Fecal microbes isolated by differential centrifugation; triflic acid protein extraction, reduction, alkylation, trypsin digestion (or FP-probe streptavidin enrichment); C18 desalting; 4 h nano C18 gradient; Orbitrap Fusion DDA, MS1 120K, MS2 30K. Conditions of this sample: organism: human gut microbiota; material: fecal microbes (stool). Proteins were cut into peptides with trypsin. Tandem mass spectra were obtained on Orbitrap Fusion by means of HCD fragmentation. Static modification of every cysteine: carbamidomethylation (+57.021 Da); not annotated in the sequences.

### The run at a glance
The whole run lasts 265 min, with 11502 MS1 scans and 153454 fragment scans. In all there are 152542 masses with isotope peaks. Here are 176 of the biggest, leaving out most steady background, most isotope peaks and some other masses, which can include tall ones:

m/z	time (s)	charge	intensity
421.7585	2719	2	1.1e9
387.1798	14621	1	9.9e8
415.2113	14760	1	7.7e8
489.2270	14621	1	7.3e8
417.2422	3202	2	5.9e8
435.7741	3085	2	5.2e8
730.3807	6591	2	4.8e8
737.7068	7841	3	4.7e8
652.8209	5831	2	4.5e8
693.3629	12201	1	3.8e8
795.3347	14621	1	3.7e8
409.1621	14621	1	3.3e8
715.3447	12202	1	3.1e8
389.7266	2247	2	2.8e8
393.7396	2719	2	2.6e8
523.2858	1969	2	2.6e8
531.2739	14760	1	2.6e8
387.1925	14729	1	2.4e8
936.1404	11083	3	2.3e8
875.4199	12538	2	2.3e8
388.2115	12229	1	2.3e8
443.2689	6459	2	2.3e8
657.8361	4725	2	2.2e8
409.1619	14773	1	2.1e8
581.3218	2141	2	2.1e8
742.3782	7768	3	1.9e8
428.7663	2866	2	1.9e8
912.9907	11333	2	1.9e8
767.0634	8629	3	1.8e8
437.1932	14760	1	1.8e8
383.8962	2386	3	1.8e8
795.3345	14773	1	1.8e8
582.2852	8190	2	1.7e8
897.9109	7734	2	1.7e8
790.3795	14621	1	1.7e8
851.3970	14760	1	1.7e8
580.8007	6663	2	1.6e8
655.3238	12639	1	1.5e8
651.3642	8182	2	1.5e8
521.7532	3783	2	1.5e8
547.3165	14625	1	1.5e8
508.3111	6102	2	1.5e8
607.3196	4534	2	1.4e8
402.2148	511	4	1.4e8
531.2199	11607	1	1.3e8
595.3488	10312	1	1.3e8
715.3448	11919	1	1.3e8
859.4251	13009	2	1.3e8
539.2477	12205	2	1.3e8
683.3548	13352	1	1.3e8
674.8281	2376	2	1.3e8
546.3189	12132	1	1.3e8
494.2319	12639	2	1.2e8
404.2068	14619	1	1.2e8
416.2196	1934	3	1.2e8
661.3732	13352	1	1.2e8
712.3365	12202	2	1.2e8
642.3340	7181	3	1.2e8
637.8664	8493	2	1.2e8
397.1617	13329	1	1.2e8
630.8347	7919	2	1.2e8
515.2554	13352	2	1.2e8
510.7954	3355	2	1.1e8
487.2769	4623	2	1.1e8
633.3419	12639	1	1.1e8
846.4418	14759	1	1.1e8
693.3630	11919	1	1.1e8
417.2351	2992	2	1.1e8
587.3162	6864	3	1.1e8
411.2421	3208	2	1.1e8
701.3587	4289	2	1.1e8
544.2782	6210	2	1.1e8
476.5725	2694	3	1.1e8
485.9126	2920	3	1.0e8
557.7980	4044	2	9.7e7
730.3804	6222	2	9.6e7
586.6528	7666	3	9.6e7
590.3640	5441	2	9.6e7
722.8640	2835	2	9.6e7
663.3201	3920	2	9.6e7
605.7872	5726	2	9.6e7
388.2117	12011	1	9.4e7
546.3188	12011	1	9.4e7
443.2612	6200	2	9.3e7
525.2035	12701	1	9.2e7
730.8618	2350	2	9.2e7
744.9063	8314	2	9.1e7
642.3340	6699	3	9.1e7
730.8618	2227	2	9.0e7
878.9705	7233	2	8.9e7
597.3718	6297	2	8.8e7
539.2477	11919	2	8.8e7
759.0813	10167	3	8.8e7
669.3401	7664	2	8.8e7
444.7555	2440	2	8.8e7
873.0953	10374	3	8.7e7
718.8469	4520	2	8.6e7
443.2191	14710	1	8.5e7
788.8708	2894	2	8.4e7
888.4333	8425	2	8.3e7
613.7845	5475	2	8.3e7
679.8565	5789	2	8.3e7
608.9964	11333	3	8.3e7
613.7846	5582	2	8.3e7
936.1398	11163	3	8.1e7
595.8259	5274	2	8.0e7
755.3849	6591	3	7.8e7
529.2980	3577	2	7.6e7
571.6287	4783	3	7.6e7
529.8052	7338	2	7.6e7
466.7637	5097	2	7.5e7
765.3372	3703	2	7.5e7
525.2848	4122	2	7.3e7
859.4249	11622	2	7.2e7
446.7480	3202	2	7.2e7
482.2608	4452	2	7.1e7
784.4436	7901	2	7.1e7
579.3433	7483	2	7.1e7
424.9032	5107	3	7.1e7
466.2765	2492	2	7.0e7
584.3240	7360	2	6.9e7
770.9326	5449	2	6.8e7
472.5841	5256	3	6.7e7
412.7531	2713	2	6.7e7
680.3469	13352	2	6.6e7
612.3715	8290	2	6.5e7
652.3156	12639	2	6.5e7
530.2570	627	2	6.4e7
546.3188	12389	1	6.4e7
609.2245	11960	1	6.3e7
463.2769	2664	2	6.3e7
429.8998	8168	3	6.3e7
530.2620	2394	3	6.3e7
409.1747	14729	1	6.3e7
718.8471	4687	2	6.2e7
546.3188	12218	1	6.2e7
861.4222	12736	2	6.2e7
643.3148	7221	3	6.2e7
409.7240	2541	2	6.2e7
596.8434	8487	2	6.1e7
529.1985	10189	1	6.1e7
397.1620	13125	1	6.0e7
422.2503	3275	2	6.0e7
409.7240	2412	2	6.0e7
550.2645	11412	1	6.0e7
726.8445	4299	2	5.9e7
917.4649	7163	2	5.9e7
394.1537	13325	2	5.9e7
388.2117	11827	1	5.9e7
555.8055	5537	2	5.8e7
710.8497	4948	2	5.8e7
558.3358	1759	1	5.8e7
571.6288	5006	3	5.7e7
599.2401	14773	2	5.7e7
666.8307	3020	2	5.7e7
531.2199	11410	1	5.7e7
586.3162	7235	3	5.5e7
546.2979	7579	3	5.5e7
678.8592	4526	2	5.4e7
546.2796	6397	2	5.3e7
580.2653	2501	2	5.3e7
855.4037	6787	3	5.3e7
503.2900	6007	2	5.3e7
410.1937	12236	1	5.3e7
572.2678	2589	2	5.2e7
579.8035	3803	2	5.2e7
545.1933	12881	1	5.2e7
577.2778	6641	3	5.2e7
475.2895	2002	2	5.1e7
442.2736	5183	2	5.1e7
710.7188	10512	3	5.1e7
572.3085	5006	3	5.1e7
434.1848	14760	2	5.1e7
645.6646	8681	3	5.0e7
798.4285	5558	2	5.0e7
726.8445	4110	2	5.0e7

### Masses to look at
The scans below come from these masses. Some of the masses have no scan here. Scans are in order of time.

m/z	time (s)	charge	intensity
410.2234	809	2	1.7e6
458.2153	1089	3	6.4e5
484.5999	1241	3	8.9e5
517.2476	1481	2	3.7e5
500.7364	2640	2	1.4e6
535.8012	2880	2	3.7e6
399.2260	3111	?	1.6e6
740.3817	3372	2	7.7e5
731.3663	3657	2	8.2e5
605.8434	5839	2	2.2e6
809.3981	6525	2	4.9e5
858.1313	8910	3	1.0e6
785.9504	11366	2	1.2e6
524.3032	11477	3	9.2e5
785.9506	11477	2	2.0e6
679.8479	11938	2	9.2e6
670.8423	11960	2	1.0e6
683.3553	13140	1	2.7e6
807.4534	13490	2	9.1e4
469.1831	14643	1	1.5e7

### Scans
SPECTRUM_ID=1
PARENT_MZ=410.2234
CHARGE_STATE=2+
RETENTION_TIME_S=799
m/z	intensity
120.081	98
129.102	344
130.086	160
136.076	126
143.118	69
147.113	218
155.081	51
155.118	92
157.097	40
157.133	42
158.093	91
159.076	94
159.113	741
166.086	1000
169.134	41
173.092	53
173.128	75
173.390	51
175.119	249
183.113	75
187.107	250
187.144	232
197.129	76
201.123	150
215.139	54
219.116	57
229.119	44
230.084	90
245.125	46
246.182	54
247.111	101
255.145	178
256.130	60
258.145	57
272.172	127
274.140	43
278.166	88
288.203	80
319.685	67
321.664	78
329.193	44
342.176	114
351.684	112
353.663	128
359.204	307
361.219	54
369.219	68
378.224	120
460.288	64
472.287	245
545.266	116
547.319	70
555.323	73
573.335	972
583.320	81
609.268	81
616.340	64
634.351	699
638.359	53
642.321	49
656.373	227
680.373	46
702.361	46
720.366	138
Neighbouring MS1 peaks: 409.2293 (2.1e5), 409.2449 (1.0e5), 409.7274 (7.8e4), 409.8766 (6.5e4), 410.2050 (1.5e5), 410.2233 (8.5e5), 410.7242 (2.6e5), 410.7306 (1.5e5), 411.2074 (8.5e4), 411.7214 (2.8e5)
Match: VM[+15.9949]TISPR
How sure: 99%
Other possibilities: -
Labelled peaks: 158.093: y1-NH3, 175.119: y1, 183.113: b2-CH4SO, 219.116: a2, 247.111: b2, 255.145: y2-NH3, 272.172: y2, 278.166: y5-H2O++, 342.176: y3-NH3, 351.684: y6-H2O++, 359.204: y3, 378.224: p-CH4SO++, 472.287: y4, 555.323: y5-H2O, 573.335: y5, 656.373: y6-CH4SO, 702.361: y6-H2O, 720.366: y6

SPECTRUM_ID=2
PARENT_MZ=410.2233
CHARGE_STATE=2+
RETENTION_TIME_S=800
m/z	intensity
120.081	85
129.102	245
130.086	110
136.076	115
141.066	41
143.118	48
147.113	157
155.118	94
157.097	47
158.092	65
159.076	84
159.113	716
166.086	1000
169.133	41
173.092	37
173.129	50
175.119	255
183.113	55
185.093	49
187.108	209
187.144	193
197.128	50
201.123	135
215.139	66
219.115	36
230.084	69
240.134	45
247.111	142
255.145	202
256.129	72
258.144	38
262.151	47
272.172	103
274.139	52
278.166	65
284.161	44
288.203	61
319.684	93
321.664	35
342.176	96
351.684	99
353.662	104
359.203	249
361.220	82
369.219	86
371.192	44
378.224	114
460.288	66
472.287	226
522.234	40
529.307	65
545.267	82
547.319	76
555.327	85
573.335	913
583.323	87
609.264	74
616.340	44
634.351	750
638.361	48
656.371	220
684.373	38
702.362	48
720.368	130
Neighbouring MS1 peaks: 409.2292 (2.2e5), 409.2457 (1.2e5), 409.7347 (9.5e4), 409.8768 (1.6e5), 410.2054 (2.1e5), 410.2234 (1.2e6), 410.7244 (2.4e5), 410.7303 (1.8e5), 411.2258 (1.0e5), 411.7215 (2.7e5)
The same precursor as scan 1 and at about the same time. Recurring here: that scan's b2, y1, y2, y3, y4, y5 and y6.
Match: VM[+15.9949]TISPR
How sure: 99%
Other possibilities: -
Labelled peaks: 158.092: y1-NH3, 175.119: y1, 183.113: b2-CH4SO, 219.115: a2, 247.111: b2, 255.145: y2-NH3, 272.172: y2, 278.166: y5-H2O++, 284.161: b3-CH4SO, 342.176: y3-NH3, 351.684: y6-H2O++, 359.203: y3, 378.224: p-CH4SO++, 472.287: y4, 555.327: y5-H2O, 573.335: y5, 656.371: y6-CH4SO, 702.362: y6-H2O, 720.368: y6

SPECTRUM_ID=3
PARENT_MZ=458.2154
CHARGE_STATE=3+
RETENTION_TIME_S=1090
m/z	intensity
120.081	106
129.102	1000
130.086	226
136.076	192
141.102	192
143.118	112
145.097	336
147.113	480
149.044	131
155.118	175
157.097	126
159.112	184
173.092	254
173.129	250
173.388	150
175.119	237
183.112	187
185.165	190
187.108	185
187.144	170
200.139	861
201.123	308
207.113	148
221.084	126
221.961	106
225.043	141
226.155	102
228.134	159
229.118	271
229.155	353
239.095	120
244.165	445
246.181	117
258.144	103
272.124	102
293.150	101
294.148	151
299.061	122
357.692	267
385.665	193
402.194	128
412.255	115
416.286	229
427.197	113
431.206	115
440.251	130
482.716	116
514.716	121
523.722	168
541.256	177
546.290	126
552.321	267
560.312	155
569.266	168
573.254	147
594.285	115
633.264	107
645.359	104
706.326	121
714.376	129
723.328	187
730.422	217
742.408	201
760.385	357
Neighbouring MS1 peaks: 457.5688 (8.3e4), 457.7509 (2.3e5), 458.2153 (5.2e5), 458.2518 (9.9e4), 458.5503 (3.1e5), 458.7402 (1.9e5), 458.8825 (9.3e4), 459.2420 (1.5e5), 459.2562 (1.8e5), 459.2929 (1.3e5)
Match: no confident match

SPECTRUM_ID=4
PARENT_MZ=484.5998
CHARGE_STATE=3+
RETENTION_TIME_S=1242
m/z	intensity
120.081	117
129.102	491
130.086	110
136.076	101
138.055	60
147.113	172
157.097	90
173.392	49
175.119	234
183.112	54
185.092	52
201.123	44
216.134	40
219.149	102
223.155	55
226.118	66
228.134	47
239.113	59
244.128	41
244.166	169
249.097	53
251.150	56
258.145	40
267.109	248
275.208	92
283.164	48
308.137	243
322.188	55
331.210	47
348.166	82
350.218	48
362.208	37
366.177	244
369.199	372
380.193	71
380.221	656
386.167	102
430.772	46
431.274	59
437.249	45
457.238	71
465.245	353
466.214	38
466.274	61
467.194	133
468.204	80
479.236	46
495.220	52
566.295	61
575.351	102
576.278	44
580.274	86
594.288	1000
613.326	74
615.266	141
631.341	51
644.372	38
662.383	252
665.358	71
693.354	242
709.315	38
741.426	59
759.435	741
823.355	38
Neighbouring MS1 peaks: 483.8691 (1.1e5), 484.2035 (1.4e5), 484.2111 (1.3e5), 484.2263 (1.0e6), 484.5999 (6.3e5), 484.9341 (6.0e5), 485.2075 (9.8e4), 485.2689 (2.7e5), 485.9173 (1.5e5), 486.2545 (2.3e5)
Match: HEVVEVPSSNVKK
How sure: 99%
Other possibilities: -
Labelled peaks: 129.102: y1-H2O, 130.086: y1-NH3, 147.113: y1, 157.097: PS-CO internal, 185.092: PS internal, 239.113: a2, 249.097: b2-H2O, 267.109: b2, 275.208: y2, 348.166: b3-H2O, 366.177: b3, 380.221: y7++, 386.167: PSSN internal, 437.249: a4, 465.245: b4, 566.295: a5, 575.351: y5, 576.278: b5-H2O, 594.288: b5, 613.326: PSSNVK internal, 644.372: y6-H2O, 662.383: y6, 665.358: a6, 693.354: b6, 741.426: y7-H2O, 759.435: y7

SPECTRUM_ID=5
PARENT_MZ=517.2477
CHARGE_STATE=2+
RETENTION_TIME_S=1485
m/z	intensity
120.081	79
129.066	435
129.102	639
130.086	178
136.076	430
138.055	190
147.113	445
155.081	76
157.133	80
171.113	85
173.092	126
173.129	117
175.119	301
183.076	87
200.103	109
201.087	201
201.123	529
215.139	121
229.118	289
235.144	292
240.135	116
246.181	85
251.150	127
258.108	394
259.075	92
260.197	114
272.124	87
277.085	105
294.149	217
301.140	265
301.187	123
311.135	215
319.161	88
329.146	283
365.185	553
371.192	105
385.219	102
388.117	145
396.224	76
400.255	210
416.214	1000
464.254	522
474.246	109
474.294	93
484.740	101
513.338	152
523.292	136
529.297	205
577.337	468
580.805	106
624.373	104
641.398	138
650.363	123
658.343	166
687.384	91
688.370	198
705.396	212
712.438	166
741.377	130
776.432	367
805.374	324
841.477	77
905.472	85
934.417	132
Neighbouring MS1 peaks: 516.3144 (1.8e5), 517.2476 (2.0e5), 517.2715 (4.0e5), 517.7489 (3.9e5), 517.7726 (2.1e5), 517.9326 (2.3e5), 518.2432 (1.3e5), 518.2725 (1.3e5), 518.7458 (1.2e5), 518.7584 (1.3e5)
Match: VEM[+15.9949]ELPGDK
How sure: 99%
Other possibilities: -
Labelled peaks: 129.102: y1-H2O, 130.086: y1-NH3, 147.113: y1, 201.123: a2, 229.118: b2, 319.161: y3, 416.214: y4, 529.297: y5, 658.343: y6, 741.377: y7-CH4SO, 805.374: y7, 934.417: y8
Another precursor seems to contribute: GAEAQIVAM[+15.9949]K (2+), giving 129.066: b2, 258.108: b3, 294.149: y2, 329.146: b4, 365.185: y3, 464.254: y4, 577.337: y5, 705.396: y6, 776.432: y7, 905.472: y8

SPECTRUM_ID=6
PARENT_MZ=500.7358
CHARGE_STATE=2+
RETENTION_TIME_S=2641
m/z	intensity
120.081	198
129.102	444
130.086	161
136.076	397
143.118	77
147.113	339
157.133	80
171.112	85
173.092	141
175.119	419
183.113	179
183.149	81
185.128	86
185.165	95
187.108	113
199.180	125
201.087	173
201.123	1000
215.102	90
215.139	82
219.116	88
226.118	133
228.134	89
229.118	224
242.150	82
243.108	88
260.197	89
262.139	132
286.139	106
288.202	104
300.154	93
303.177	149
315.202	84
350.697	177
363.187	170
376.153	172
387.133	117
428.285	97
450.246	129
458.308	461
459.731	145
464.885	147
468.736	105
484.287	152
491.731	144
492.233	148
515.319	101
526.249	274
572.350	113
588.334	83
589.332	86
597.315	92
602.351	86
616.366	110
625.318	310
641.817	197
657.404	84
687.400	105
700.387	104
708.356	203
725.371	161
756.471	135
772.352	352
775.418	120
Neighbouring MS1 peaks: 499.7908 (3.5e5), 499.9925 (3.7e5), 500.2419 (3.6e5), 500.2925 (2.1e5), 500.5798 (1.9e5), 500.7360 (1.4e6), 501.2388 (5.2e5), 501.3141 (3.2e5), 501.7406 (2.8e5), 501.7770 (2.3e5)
Match: DLM[+15.9949]VYTDK
How sure: 99%
Other possibilities: -
Labelled peaks: 129.102: y1-H2O, 130.086: y1-NH3, 136.076: imm Y, 147.113: y1, 201.123: a2, 229.118: b2, 262.139: y2, 363.187: y3, 376.153: b3, 468.736: p-CH4SO++, 491.731: p-H2O++, 492.233: p-H2O++ isotope, 526.249: y4, 625.318: y5, 708.356: y6-CH4SO, 772.352: y6

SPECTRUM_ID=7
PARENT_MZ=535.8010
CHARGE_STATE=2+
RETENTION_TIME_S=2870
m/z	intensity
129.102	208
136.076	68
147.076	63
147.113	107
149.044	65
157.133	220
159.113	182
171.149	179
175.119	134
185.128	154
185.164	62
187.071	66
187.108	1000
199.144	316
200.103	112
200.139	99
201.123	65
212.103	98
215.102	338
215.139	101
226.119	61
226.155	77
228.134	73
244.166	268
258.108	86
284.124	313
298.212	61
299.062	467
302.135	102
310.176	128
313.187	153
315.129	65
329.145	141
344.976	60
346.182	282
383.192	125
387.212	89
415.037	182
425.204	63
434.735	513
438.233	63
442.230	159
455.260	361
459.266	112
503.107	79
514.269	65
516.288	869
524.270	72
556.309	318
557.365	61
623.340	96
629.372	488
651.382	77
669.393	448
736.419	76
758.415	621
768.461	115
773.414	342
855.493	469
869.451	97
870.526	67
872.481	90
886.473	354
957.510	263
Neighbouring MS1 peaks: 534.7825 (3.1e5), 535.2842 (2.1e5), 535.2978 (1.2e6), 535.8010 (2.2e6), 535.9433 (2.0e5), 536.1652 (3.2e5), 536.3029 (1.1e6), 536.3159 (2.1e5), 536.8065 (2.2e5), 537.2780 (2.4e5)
Match: AIAGEIGLGNR
How sure: 99%
Other possibilities: -
Labelled peaks: 157.133: a2, 175.119: y1, 185.128: b2, 228.134: GLG internal, 258.108: AGE internal, 313.187: b4, 346.182: y3, 434.735: y9-H2O++, 442.230: b5, 459.266: y4, 516.288: y5, 629.372: y6, 758.415: y7, 869.451: y9-NH3, 886.473: y9

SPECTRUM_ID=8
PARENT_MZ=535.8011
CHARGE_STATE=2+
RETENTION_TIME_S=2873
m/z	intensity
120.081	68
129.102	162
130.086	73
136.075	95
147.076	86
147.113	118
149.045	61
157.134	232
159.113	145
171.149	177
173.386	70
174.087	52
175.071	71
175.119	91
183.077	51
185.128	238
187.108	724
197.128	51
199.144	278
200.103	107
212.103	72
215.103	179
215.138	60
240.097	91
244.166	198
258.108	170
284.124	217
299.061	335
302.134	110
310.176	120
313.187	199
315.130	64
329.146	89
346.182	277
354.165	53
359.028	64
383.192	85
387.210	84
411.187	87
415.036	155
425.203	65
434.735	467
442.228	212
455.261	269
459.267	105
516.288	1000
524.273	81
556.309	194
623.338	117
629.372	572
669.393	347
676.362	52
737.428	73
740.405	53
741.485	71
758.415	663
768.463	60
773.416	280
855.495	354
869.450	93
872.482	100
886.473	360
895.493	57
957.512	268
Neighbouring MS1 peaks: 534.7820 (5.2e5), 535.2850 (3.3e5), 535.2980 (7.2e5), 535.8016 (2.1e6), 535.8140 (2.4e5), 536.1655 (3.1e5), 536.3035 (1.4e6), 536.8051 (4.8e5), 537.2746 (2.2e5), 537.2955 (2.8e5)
Same precursor as scan 7 and at about the same time. Recurring here: that scan's b5, y1, y3, y4, y5, y6, y7 and y9.
Match: AIAGEIGLGNR
How sure: 98%
Other possibilities: -
Labelled peaks: 157.134: a2, 175.119: y1, 185.128: b2, 240.097: AGE-H2O internal, 258.108: AGE internal, 313.187: b4, 346.182: y3, 434.735: y9-H2O++, 442.228: b5, 459.267: y4, 516.288: y5, 629.372: y6, 740.405: y7-H2O, 758.415: y7, 869.450: y9-NH3, 886.473: y9

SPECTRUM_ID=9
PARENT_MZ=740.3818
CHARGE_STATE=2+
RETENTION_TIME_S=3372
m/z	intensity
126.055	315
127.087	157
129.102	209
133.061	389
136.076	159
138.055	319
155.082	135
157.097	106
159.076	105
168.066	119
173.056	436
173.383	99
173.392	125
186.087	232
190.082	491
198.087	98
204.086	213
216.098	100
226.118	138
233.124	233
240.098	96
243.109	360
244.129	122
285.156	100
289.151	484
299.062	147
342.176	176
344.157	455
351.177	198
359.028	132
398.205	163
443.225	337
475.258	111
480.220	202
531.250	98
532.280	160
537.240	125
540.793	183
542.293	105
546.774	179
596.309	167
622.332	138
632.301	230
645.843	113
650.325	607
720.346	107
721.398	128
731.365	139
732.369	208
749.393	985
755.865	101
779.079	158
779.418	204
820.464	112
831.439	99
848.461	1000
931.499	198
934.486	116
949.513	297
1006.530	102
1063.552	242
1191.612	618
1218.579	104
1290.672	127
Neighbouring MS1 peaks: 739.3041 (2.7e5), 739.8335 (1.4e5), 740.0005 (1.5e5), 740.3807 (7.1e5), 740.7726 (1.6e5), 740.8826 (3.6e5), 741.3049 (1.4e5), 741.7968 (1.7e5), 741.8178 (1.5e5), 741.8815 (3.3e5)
Match: VNHEGLVVTGGQVGN
How sure: 99%
Other possibilities: -
Labelled peaks: 129.102: VG-CO internal, 133.061: y1, 157.097: VG internal, 159.076: TG internal, 173.056: y2-NH3, 186.087: GQ internal, 190.082: y2, 198.087: TGG-H2O internal, 216.098: TGG internal, 243.109: GGQ internal, 285.156: GQV internal, 289.151: y3, 342.176: GGQV internal, 344.157: TGGQ internal, 351.177: b3, 475.258: b9++, 480.220: b4, 531.250: y6, 532.280: b11++, 537.240: b5, 596.309: b12++, 622.332: a6, 632.301: y7, 645.843: b13++, 650.325: b6, 721.398: a7, 731.365: y8, 732.369: b7-NH3, 749.393: b7, 820.464: a8, 831.439: b8-NH3, 848.461: b8, 931.499: b9-H2O, 949.513: b9, 1006.530: b10, 1063.552: b11, 1191.612: b12, 1290.672: b13

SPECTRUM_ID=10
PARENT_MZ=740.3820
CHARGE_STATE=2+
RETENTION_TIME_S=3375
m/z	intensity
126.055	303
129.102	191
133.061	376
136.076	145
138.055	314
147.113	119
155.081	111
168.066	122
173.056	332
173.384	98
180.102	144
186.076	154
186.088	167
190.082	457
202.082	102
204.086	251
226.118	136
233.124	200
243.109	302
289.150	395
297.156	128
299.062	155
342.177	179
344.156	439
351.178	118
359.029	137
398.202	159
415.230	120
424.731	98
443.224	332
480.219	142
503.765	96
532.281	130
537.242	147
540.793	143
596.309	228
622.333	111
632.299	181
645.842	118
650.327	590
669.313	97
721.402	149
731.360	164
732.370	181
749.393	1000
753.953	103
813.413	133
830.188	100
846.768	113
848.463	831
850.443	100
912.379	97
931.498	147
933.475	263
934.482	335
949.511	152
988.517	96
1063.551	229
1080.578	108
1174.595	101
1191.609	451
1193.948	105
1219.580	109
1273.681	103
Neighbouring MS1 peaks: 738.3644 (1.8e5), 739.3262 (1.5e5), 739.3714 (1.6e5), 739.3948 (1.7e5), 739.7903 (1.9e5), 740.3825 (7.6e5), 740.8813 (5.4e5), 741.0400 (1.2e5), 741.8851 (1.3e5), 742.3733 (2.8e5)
The same precursor as scan 9 and at about the same time. Shared peaks include that scan's b12, b12++, b13++, y1, y2, y3, y7 and y8.
Match: VNHEGLVVTGGQVGN
How sure: 99%
Other possibilities: -
Labelled peaks: 133.061: y1, 173.056: y2-NH3, 186.088: GQ internal, 190.082: y2, 243.109: GGQ internal, 289.150: y3, 342.177: GGQV internal, 344.156: TGGQ internal, 351.178: b3, 424.731: b8++, 480.219: b4, 503.765: b10++, 532.281: b11++, 537.242: b5, 596.309: b12++, 622.333: a6, 632.299: y7, 645.842: b13++, 650.327: b6, 721.402: a7, 731.360: y8, 732.370: b7-NH3, 749.393: b7, 813.413: y9-NH3, 848.463: b8, 931.498: b9-H2O, 949.511: b9, 988.517: b10-H2O, 1063.551: b11, 1174.595: b12-NH3, 1191.609: b12

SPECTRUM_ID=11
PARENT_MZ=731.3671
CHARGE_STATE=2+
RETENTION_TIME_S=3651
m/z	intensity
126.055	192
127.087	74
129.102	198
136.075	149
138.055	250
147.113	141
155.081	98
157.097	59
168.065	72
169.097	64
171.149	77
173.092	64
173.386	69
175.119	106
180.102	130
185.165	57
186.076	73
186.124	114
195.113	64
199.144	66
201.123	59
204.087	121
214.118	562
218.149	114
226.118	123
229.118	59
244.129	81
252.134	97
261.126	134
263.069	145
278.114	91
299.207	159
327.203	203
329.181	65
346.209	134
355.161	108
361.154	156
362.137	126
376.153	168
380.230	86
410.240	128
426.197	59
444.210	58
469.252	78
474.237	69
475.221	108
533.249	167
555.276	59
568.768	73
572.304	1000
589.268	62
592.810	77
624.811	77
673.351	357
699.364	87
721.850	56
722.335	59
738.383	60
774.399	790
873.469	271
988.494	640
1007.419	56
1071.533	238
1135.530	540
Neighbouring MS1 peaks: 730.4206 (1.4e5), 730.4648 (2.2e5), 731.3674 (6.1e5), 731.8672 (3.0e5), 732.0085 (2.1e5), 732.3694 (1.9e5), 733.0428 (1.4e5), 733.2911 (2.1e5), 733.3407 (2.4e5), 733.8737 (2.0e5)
Match: GGVIM[+15.9949]DVTTPEQAK
How sure: 99%
Other possibilities: -
Labelled peaks: 129.102: y1-H2O, 147.113: y1, 157.097: GV internal, 186.124: a3, 201.123: y2-NH3, 214.118: b3, 218.149: y2, 261.126: IM[+15.9949] internal, 263.069: M[+15.9949]D internal, 299.207: a4, 327.203: b4, 329.181: y3-NH3, 346.209: y3, 355.161: PEQ internal, 362.137: M[+15.9949]DV internal, 376.153: IM[+15.9949]D internal, 410.240: b5-CH4SO, 426.197: PEQA internal, 474.237: b5, 475.221: VIM[+15.9949]D internal, 555.276: y5-NH3, 572.304: y5, 589.268: b6, 592.810: y11-CH4SO++, 624.811: y11++, 673.351: y6, 699.364: p-CH4SO++, 774.399: y7, 873.469: y8, 988.494: y9, 1071.533: y10-CH4SO, 1135.530: y10

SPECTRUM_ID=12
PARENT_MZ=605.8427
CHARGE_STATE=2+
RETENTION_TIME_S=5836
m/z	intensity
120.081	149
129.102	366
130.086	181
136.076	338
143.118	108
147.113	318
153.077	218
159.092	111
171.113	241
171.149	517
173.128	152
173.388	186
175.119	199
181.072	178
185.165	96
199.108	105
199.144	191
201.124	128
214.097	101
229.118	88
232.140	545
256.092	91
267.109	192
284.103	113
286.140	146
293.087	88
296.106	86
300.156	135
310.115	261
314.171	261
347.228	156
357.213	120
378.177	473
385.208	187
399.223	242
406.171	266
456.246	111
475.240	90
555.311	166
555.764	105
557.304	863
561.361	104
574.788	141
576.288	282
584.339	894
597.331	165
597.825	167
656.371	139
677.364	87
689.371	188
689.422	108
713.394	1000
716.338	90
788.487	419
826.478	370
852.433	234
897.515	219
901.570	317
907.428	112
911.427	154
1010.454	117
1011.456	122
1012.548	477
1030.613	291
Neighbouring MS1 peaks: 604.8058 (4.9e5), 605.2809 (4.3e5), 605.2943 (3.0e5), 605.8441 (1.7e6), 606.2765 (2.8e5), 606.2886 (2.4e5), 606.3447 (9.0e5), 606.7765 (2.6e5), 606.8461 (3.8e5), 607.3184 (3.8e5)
Match: none found

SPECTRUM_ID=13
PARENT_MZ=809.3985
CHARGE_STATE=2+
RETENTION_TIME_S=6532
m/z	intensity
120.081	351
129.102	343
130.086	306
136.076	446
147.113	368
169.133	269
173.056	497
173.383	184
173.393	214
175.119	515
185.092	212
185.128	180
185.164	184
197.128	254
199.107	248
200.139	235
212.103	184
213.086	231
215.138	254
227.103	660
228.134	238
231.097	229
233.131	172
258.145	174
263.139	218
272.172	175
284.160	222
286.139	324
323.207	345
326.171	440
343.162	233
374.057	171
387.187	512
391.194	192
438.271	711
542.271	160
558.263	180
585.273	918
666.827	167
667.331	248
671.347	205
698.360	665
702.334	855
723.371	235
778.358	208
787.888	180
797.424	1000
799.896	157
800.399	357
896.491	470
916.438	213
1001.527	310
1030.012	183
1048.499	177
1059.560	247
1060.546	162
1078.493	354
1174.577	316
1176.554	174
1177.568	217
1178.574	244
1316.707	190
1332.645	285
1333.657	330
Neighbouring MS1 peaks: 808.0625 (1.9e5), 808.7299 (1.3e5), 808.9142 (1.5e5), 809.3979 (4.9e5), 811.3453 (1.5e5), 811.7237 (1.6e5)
Match: [+43.0058]-EIGTDYVVIGHSER
How sure: 90%
Other possibilities: -
Labelled peaks: 136.076: imm Y, 173.056: b1, 175.119: y1, 258.145: a2, 286.139: b2, 343.162: b3, 387.187: IGTD internal, 391.194: y3, 585.273: y5, 666.827: y12++, 667.331: y12++ isotope, 698.360: y6, 723.371: y13++, 797.424: y7, 800.399: p-H2O++, 896.491: y8, 1059.560: y9, 1174.577: y10, 1332.645: y12, 1333.657: y12 isotope

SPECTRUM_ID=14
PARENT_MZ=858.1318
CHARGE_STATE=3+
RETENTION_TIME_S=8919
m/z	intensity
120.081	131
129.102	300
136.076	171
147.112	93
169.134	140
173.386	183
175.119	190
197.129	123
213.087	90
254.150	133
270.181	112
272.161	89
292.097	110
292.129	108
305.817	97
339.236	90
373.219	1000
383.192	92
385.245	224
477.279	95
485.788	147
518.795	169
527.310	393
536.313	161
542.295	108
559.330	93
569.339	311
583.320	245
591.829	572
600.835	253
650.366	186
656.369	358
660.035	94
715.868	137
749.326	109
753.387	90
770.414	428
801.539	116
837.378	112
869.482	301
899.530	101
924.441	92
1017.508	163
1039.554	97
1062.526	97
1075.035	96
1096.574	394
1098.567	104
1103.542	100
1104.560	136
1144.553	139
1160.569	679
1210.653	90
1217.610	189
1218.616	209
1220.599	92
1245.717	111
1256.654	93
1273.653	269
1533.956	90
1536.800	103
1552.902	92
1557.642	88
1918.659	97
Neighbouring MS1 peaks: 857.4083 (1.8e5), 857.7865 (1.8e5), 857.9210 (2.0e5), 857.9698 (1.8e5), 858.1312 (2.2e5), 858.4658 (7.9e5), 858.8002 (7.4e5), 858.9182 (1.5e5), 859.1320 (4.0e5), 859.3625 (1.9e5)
Match: QYAKPVIVATEVLGSM[+15.9949]VNSPVPTR
How sure: 99%
Other possibilities: -
Labelled peaks: 136.076: imm Y, 169.134: PV-CO internal, 175.119: y1, 197.129: PV internal, 254.150: VAT-H2O internal, 270.181: VLG internal, 272.161: VAT internal, 292.097: GSM[+15.9949] internal, 292.129: b2, 373.219: y3, 385.245: IVAT internal, 477.279: b9-NH3++, 485.788: b9++, 527.310: b10-H2O++, 536.313: b10++, 569.339: y5, 591.829: b11-H2O++, 600.835: b11++, 650.366: b12++, 656.369: y6, 753.387: y7-NH3, 770.414: y7, 869.482: y8, 899.530: b8, 1039.554: y10-CH4SO, 1096.574: y11-CH4SO, 1103.542: y10, 1160.569: y11, 1273.653: y12

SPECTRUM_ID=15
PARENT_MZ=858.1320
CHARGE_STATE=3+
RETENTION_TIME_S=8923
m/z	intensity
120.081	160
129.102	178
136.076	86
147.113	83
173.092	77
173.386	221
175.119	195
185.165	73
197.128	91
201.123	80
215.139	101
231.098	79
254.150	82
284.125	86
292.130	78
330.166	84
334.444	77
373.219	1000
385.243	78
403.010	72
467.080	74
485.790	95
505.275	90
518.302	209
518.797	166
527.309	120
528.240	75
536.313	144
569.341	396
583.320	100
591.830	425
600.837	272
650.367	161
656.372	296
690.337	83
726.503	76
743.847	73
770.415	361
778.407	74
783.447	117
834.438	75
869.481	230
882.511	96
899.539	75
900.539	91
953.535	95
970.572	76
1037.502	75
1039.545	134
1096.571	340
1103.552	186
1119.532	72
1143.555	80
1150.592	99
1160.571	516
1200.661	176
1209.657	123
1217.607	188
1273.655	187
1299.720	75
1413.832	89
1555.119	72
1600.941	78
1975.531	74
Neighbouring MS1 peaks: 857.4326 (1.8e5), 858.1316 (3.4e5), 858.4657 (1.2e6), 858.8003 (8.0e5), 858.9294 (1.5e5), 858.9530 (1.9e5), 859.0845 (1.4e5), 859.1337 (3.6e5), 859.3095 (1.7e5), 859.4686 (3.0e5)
Same precursor as scan 14 and at about the same time. The peaks in common include that scan's y3, y5, y6, y7, y8, y10, y11 and y12.
Match: QYAKPVIVATEVLGSM[+15.9949]VNSPVPTR
How sure: 99%
Other possibilities: -
Labelled peaks: 136.076: imm Y, 173.092: AT internal, 175.119: y1, 197.128: PV internal, 231.098: TE internal, 292.130: b2, 330.166: TEV internal, 373.219: y3, 385.243: IVAT internal, 485.790: b9++, 527.309: b10-H2O++, 536.313: b10++, 569.341: y5, 591.830: b11-H2O++, 600.837: b11++, 650.367: b12++, 656.372: y6, 770.415: y7, 783.447: b7-NH3, 869.481: y8, 882.511: b8-NH3, 899.539: b8, 970.572: b9, 1096.571: y11-CH4SO, 1103.552: y10, 1143.555: y11-NH3, 1160.571: y11, 1200.661: b11, 1209.657: y12-CH4SO, 1273.655: y12, 1299.720: b12

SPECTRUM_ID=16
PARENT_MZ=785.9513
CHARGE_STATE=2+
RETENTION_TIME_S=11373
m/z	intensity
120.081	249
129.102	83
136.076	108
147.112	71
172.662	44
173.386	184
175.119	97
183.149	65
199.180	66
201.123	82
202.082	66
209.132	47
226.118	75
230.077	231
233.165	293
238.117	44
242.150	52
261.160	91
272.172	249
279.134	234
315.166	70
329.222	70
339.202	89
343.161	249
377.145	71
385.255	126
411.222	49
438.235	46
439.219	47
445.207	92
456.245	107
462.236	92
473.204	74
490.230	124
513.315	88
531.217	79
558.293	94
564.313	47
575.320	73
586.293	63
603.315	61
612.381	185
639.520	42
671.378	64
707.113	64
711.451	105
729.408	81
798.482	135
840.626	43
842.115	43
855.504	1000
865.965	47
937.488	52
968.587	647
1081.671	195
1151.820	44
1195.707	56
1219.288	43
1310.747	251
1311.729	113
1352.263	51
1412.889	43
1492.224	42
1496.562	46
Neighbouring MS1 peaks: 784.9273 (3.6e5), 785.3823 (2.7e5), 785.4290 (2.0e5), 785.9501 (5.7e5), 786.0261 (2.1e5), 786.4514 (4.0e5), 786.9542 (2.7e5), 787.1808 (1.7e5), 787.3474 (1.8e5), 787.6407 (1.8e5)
Match: LFDNILGSVVQIPR
How sure: 99%
Other possibilities: -
Labelled peaks: 120.081: imm F, 175.119: y1, 202.082: DN-CO internal, 230.077: DN internal, 233.165: a2, 242.150: QI internal, 261.160: b2, 272.172: y2, 339.202: QIP internal, 343.161: DNI internal, 377.145: FDN internal, 385.255: y3, 456.245: DNIL internal, 462.236: a4, 473.204: b4-NH3, 490.230: b4, 513.315: y4, 575.320: a5, 603.315: b5, 612.381: y5, 711.451: y6, 729.408: y13++, 798.482: y7, 855.504: y8, 968.587: y9, 1081.671: y10, 1195.707: y11, 1310.747: y12

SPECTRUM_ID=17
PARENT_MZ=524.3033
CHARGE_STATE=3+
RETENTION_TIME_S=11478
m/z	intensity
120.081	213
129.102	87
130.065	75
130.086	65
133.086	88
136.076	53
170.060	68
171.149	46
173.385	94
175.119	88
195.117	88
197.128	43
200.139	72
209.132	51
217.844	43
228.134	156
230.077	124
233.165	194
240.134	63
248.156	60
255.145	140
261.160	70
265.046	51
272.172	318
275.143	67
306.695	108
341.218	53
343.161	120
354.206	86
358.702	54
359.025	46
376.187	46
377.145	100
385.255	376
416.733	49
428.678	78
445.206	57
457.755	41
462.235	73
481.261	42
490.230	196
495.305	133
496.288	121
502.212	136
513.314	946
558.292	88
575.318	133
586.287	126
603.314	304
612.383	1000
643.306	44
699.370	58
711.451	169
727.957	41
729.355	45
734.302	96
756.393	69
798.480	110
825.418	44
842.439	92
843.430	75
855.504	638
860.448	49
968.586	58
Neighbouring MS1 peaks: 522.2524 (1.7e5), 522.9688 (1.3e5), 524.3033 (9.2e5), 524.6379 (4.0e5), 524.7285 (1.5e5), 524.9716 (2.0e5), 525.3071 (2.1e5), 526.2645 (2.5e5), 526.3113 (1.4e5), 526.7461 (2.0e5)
The same neutral mass as scan 16, at another charge, but 2 min later. The peaks in common include that scan's y2, y3, y4, y5, y6, y7, y8 and y9.
Match: LFDNILGSVVQIPR
How sure: 99%
Other possibilities: -
Labelled peaks: 120.081: imm F, 175.119: y1, 200.139: NI-CO internal, 228.134: NI internal, 230.077: DN internal, 233.165: a2, 255.145: y2-NH3, 261.160: b2, 272.172: y2, 306.695: y5++, 341.218: NIL internal, 343.161: DNI internal, 376.187: b3, 377.145: FDN internal, 385.255: y3, 462.235: a4, 490.230: b4, 495.305: y4-H2O, 496.288: y4-NH3, 513.314: y4, 575.318: a5, 586.287: b5-NH3, 603.314: b5, 612.383: y5, 699.370: b6-NH3, 711.451: y6, 756.393: b7-NH3, 798.480: y7, 842.439: b8-H2O, 843.430: b8-NH3, 855.504: y8, 860.448: b8, 968.586: y9

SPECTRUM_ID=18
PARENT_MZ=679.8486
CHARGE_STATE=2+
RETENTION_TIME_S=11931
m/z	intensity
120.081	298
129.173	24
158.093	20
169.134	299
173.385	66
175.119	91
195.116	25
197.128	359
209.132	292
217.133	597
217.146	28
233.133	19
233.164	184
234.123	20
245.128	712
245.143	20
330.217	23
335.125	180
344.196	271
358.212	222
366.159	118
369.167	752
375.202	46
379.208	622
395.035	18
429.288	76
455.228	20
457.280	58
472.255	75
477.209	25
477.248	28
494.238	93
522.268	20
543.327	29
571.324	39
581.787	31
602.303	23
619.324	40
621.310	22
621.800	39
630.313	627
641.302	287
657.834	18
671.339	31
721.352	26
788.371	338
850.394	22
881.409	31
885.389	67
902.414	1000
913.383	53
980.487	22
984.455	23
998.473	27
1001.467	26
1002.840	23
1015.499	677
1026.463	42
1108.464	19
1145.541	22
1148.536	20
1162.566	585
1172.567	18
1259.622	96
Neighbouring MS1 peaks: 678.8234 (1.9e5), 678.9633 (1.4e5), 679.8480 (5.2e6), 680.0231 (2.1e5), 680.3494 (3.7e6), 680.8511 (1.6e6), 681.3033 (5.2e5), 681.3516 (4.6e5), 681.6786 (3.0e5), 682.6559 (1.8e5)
Match: VPFINFFDGFR
How sure: 99%
Other possibilities: -
Labelled peaks: 120.081: imm F, 158.093: y1-NH3, 169.134: a2, 175.119: y1, 197.128: b2, 217.133: PF-CO internal, 245.128: PF internal, 344.196: b3, 358.212: PFI internal, 375.202: FIN internal, 379.208: y3, 429.288: a4, 457.280: b4, 472.255: PFIN internal, 477.209: y4-NH3, 494.238: y4, 522.268: FINF internal, 543.327: a5, 571.324: b5, 581.787: y9++, 619.324: PFINF internal, 621.310: y10-H2O++, 621.800: y10-NH3++, 630.313: y10++, 641.302: y5, 671.339: p-NH3++, 788.371: y6, 885.389: y7-NH3, 902.414: y7, 980.487: b8, 998.473: y8-NH3, 1015.499: y8, 1145.541: y9-NH3, 1162.566: y9, 1259.622: y10

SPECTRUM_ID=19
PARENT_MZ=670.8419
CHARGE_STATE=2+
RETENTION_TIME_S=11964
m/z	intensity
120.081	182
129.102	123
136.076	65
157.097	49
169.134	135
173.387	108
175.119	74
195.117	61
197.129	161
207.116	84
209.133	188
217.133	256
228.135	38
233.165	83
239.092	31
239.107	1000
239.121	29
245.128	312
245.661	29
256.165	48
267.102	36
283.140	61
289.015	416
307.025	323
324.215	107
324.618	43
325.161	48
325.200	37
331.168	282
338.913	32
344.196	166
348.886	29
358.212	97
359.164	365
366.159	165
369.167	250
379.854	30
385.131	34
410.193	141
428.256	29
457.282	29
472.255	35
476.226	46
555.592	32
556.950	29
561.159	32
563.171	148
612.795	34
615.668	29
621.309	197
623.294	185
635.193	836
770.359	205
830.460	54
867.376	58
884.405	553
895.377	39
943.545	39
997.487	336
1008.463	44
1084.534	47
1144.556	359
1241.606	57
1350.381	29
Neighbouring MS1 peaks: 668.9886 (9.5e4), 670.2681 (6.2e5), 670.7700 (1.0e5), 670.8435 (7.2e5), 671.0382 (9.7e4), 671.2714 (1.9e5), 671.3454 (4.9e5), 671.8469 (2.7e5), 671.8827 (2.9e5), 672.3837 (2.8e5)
Against scan 18, this peptide measures about 18.01 Da lighter. The peaks in common include scan 18's b2, b3, b4 and y1. Shifted by that mass: that scan's y4 to 476.226, y5 to 623.294, y6 to 770.359, y7 to 884.405, y8 to 997.487.
Match: VPFINFFD[-18.0106]GFR
How sure: 85%
Other possibilities: -
Labelled peaks: 120.081: imm F, 169.134: a2, 175.119: y1, 197.129: b2, 344.196: b3, 358.212: PFI internal, 457.282: b4, 472.255: PFIN internal, 476.226: y4, 612.795: y10-NH3++, 621.309: y10++, 623.294: y5, 770.359: y6, 867.376: y7-NH3, 884.405: y7, 997.487: y8, 1144.556: y9, 1241.606: y10

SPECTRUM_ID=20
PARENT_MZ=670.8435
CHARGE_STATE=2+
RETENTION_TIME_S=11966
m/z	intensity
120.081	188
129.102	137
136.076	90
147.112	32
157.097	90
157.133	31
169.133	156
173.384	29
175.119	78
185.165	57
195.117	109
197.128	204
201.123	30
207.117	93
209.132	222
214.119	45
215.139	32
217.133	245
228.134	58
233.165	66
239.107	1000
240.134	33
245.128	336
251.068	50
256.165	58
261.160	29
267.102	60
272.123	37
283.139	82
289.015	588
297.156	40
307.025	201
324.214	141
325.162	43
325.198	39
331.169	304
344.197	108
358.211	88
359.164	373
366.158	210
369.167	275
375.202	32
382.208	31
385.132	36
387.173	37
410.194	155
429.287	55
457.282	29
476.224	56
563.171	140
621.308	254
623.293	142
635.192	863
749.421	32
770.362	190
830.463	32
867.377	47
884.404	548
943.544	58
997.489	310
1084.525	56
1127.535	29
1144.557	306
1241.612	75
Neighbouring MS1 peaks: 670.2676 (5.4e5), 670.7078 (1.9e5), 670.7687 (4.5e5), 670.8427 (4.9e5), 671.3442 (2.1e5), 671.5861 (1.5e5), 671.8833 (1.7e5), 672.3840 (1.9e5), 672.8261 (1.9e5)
The same precursor as scan 19 and at about the same time. Recurring here: that scan's y4, y5, y6, y7, y8, y9, y10 and y10++.
Match: VPFINFFD[-18.0106]GFR
How sure: 85%
Other possibilities: -
Labelled peaks: 120.081: imm F, 169.133: a2, 175.119: y1, 197.128: b2, 344.197: b3, 358.211: PFI internal, 375.202: FIN internal, 429.287: a4, 457.282: b4, 476.224: y4, 621.308: y10++, 623.293: y5, 770.362: y6, 867.377: y7-NH3, 884.404: y7, 997.489: y8, 1127.535: y9-NH3, 1144.557: y9, 1241.612: y10

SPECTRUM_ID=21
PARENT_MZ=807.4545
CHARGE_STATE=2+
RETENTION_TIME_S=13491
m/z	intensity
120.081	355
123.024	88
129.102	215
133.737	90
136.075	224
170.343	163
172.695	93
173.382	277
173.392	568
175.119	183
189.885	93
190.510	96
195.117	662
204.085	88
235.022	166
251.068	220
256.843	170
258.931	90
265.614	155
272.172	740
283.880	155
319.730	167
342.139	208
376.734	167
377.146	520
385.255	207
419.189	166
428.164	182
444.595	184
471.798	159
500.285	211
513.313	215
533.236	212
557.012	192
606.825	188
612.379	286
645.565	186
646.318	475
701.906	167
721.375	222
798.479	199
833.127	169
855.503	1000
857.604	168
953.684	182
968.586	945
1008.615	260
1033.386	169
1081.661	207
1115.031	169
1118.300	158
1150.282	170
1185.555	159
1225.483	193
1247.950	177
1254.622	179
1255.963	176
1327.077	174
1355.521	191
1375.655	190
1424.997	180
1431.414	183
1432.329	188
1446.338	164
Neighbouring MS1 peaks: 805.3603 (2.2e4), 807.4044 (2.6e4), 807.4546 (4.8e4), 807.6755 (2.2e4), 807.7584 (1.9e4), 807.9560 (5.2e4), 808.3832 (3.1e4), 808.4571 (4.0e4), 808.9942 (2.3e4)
Compared with scan 17, the neutral mass is about 43.01 Da heavier. Shared peaks include scan 17's y1, y2, y3, y4, y5, y7, y8 and y9. Shifted by that mass: scan 17's b3 to 419.189, b4 to 533.236, b5 to 646.318.
Match: [+43.0058]-LFDNILGSVVQIPR
How sure: 90%
Other possibilities: -
Labelled peaks: 120.081: imm F, 129.102: a1, 175.119: y1, 272.172: y2, 377.146: FDN internal, 385.255: y3, 419.189: b3, 513.313: y4, 533.236: b4, 612.379: y5, 646.318: b5, 798.479: y7, 855.503: y8, 968.586: y9, 1081.661: y10

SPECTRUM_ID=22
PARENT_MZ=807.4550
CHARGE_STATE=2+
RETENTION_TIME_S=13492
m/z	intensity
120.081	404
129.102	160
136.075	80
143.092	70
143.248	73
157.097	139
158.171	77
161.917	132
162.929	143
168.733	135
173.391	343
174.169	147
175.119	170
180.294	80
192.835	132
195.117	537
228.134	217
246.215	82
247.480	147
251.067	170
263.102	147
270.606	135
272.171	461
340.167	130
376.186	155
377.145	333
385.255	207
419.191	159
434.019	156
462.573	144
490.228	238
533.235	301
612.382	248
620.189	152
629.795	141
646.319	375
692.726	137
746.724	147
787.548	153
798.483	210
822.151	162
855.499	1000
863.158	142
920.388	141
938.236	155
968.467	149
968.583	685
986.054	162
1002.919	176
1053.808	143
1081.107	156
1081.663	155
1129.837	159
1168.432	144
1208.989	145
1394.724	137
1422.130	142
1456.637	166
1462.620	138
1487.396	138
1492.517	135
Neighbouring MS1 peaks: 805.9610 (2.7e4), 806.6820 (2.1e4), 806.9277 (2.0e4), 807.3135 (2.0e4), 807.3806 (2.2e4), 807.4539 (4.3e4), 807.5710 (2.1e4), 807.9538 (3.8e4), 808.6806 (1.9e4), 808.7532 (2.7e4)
Same precursor as scan 21 and at about the same time. Shared peaks include that scan's y1, y2, y3, y5, y7, y8, y9 and y10.
Match: [+43.0058]-LFDNILGSVVQIPR
How sure: 90%
Other possibilities: -
Labelled peaks: 120.081: imm F, 129.102: a1, 157.097: b1, 175.119: y1, 272.171: y2, 377.145: FDN internal, 385.255: y3, 419.191: b3, 490.228: FDNI internal, 533.235: b4, 612.382: y5, 646.319: b5, 798.483: y7, 855.499: y8, 968.583: y9, 1081.663: y10

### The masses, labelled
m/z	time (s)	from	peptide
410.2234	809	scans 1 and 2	VM[+15.9949]TISPR
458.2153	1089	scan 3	unknown
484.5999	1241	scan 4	HEVVEVPSSNVKK
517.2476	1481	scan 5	VEM[+15.9949]ELPGDK
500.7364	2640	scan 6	DLM[+15.9949]VYTDK
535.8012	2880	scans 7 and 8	AIAGEIGLGNR
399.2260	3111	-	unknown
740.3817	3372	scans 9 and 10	VNHEGLVVTGGQVGN
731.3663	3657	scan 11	GGVIM[+15.9949]DVTTPEQAK
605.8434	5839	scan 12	unknown
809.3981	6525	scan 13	[+43.0058]-EIGTDYVVIGHSER
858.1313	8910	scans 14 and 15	QYAKPVIVATEVLGSM[+15.9949]VNSPVPTR
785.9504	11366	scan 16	LFDNILGSVVQIPR
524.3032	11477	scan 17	LFDNILGSVVQIPR
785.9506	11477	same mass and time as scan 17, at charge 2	LFDNILGSVVQIPR
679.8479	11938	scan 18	VPFINFFDGFR
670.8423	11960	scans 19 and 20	VPFINFFD[-18.0106]GFR
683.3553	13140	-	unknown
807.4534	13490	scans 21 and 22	[+43.0058]-LFDNILGSVVQIPR
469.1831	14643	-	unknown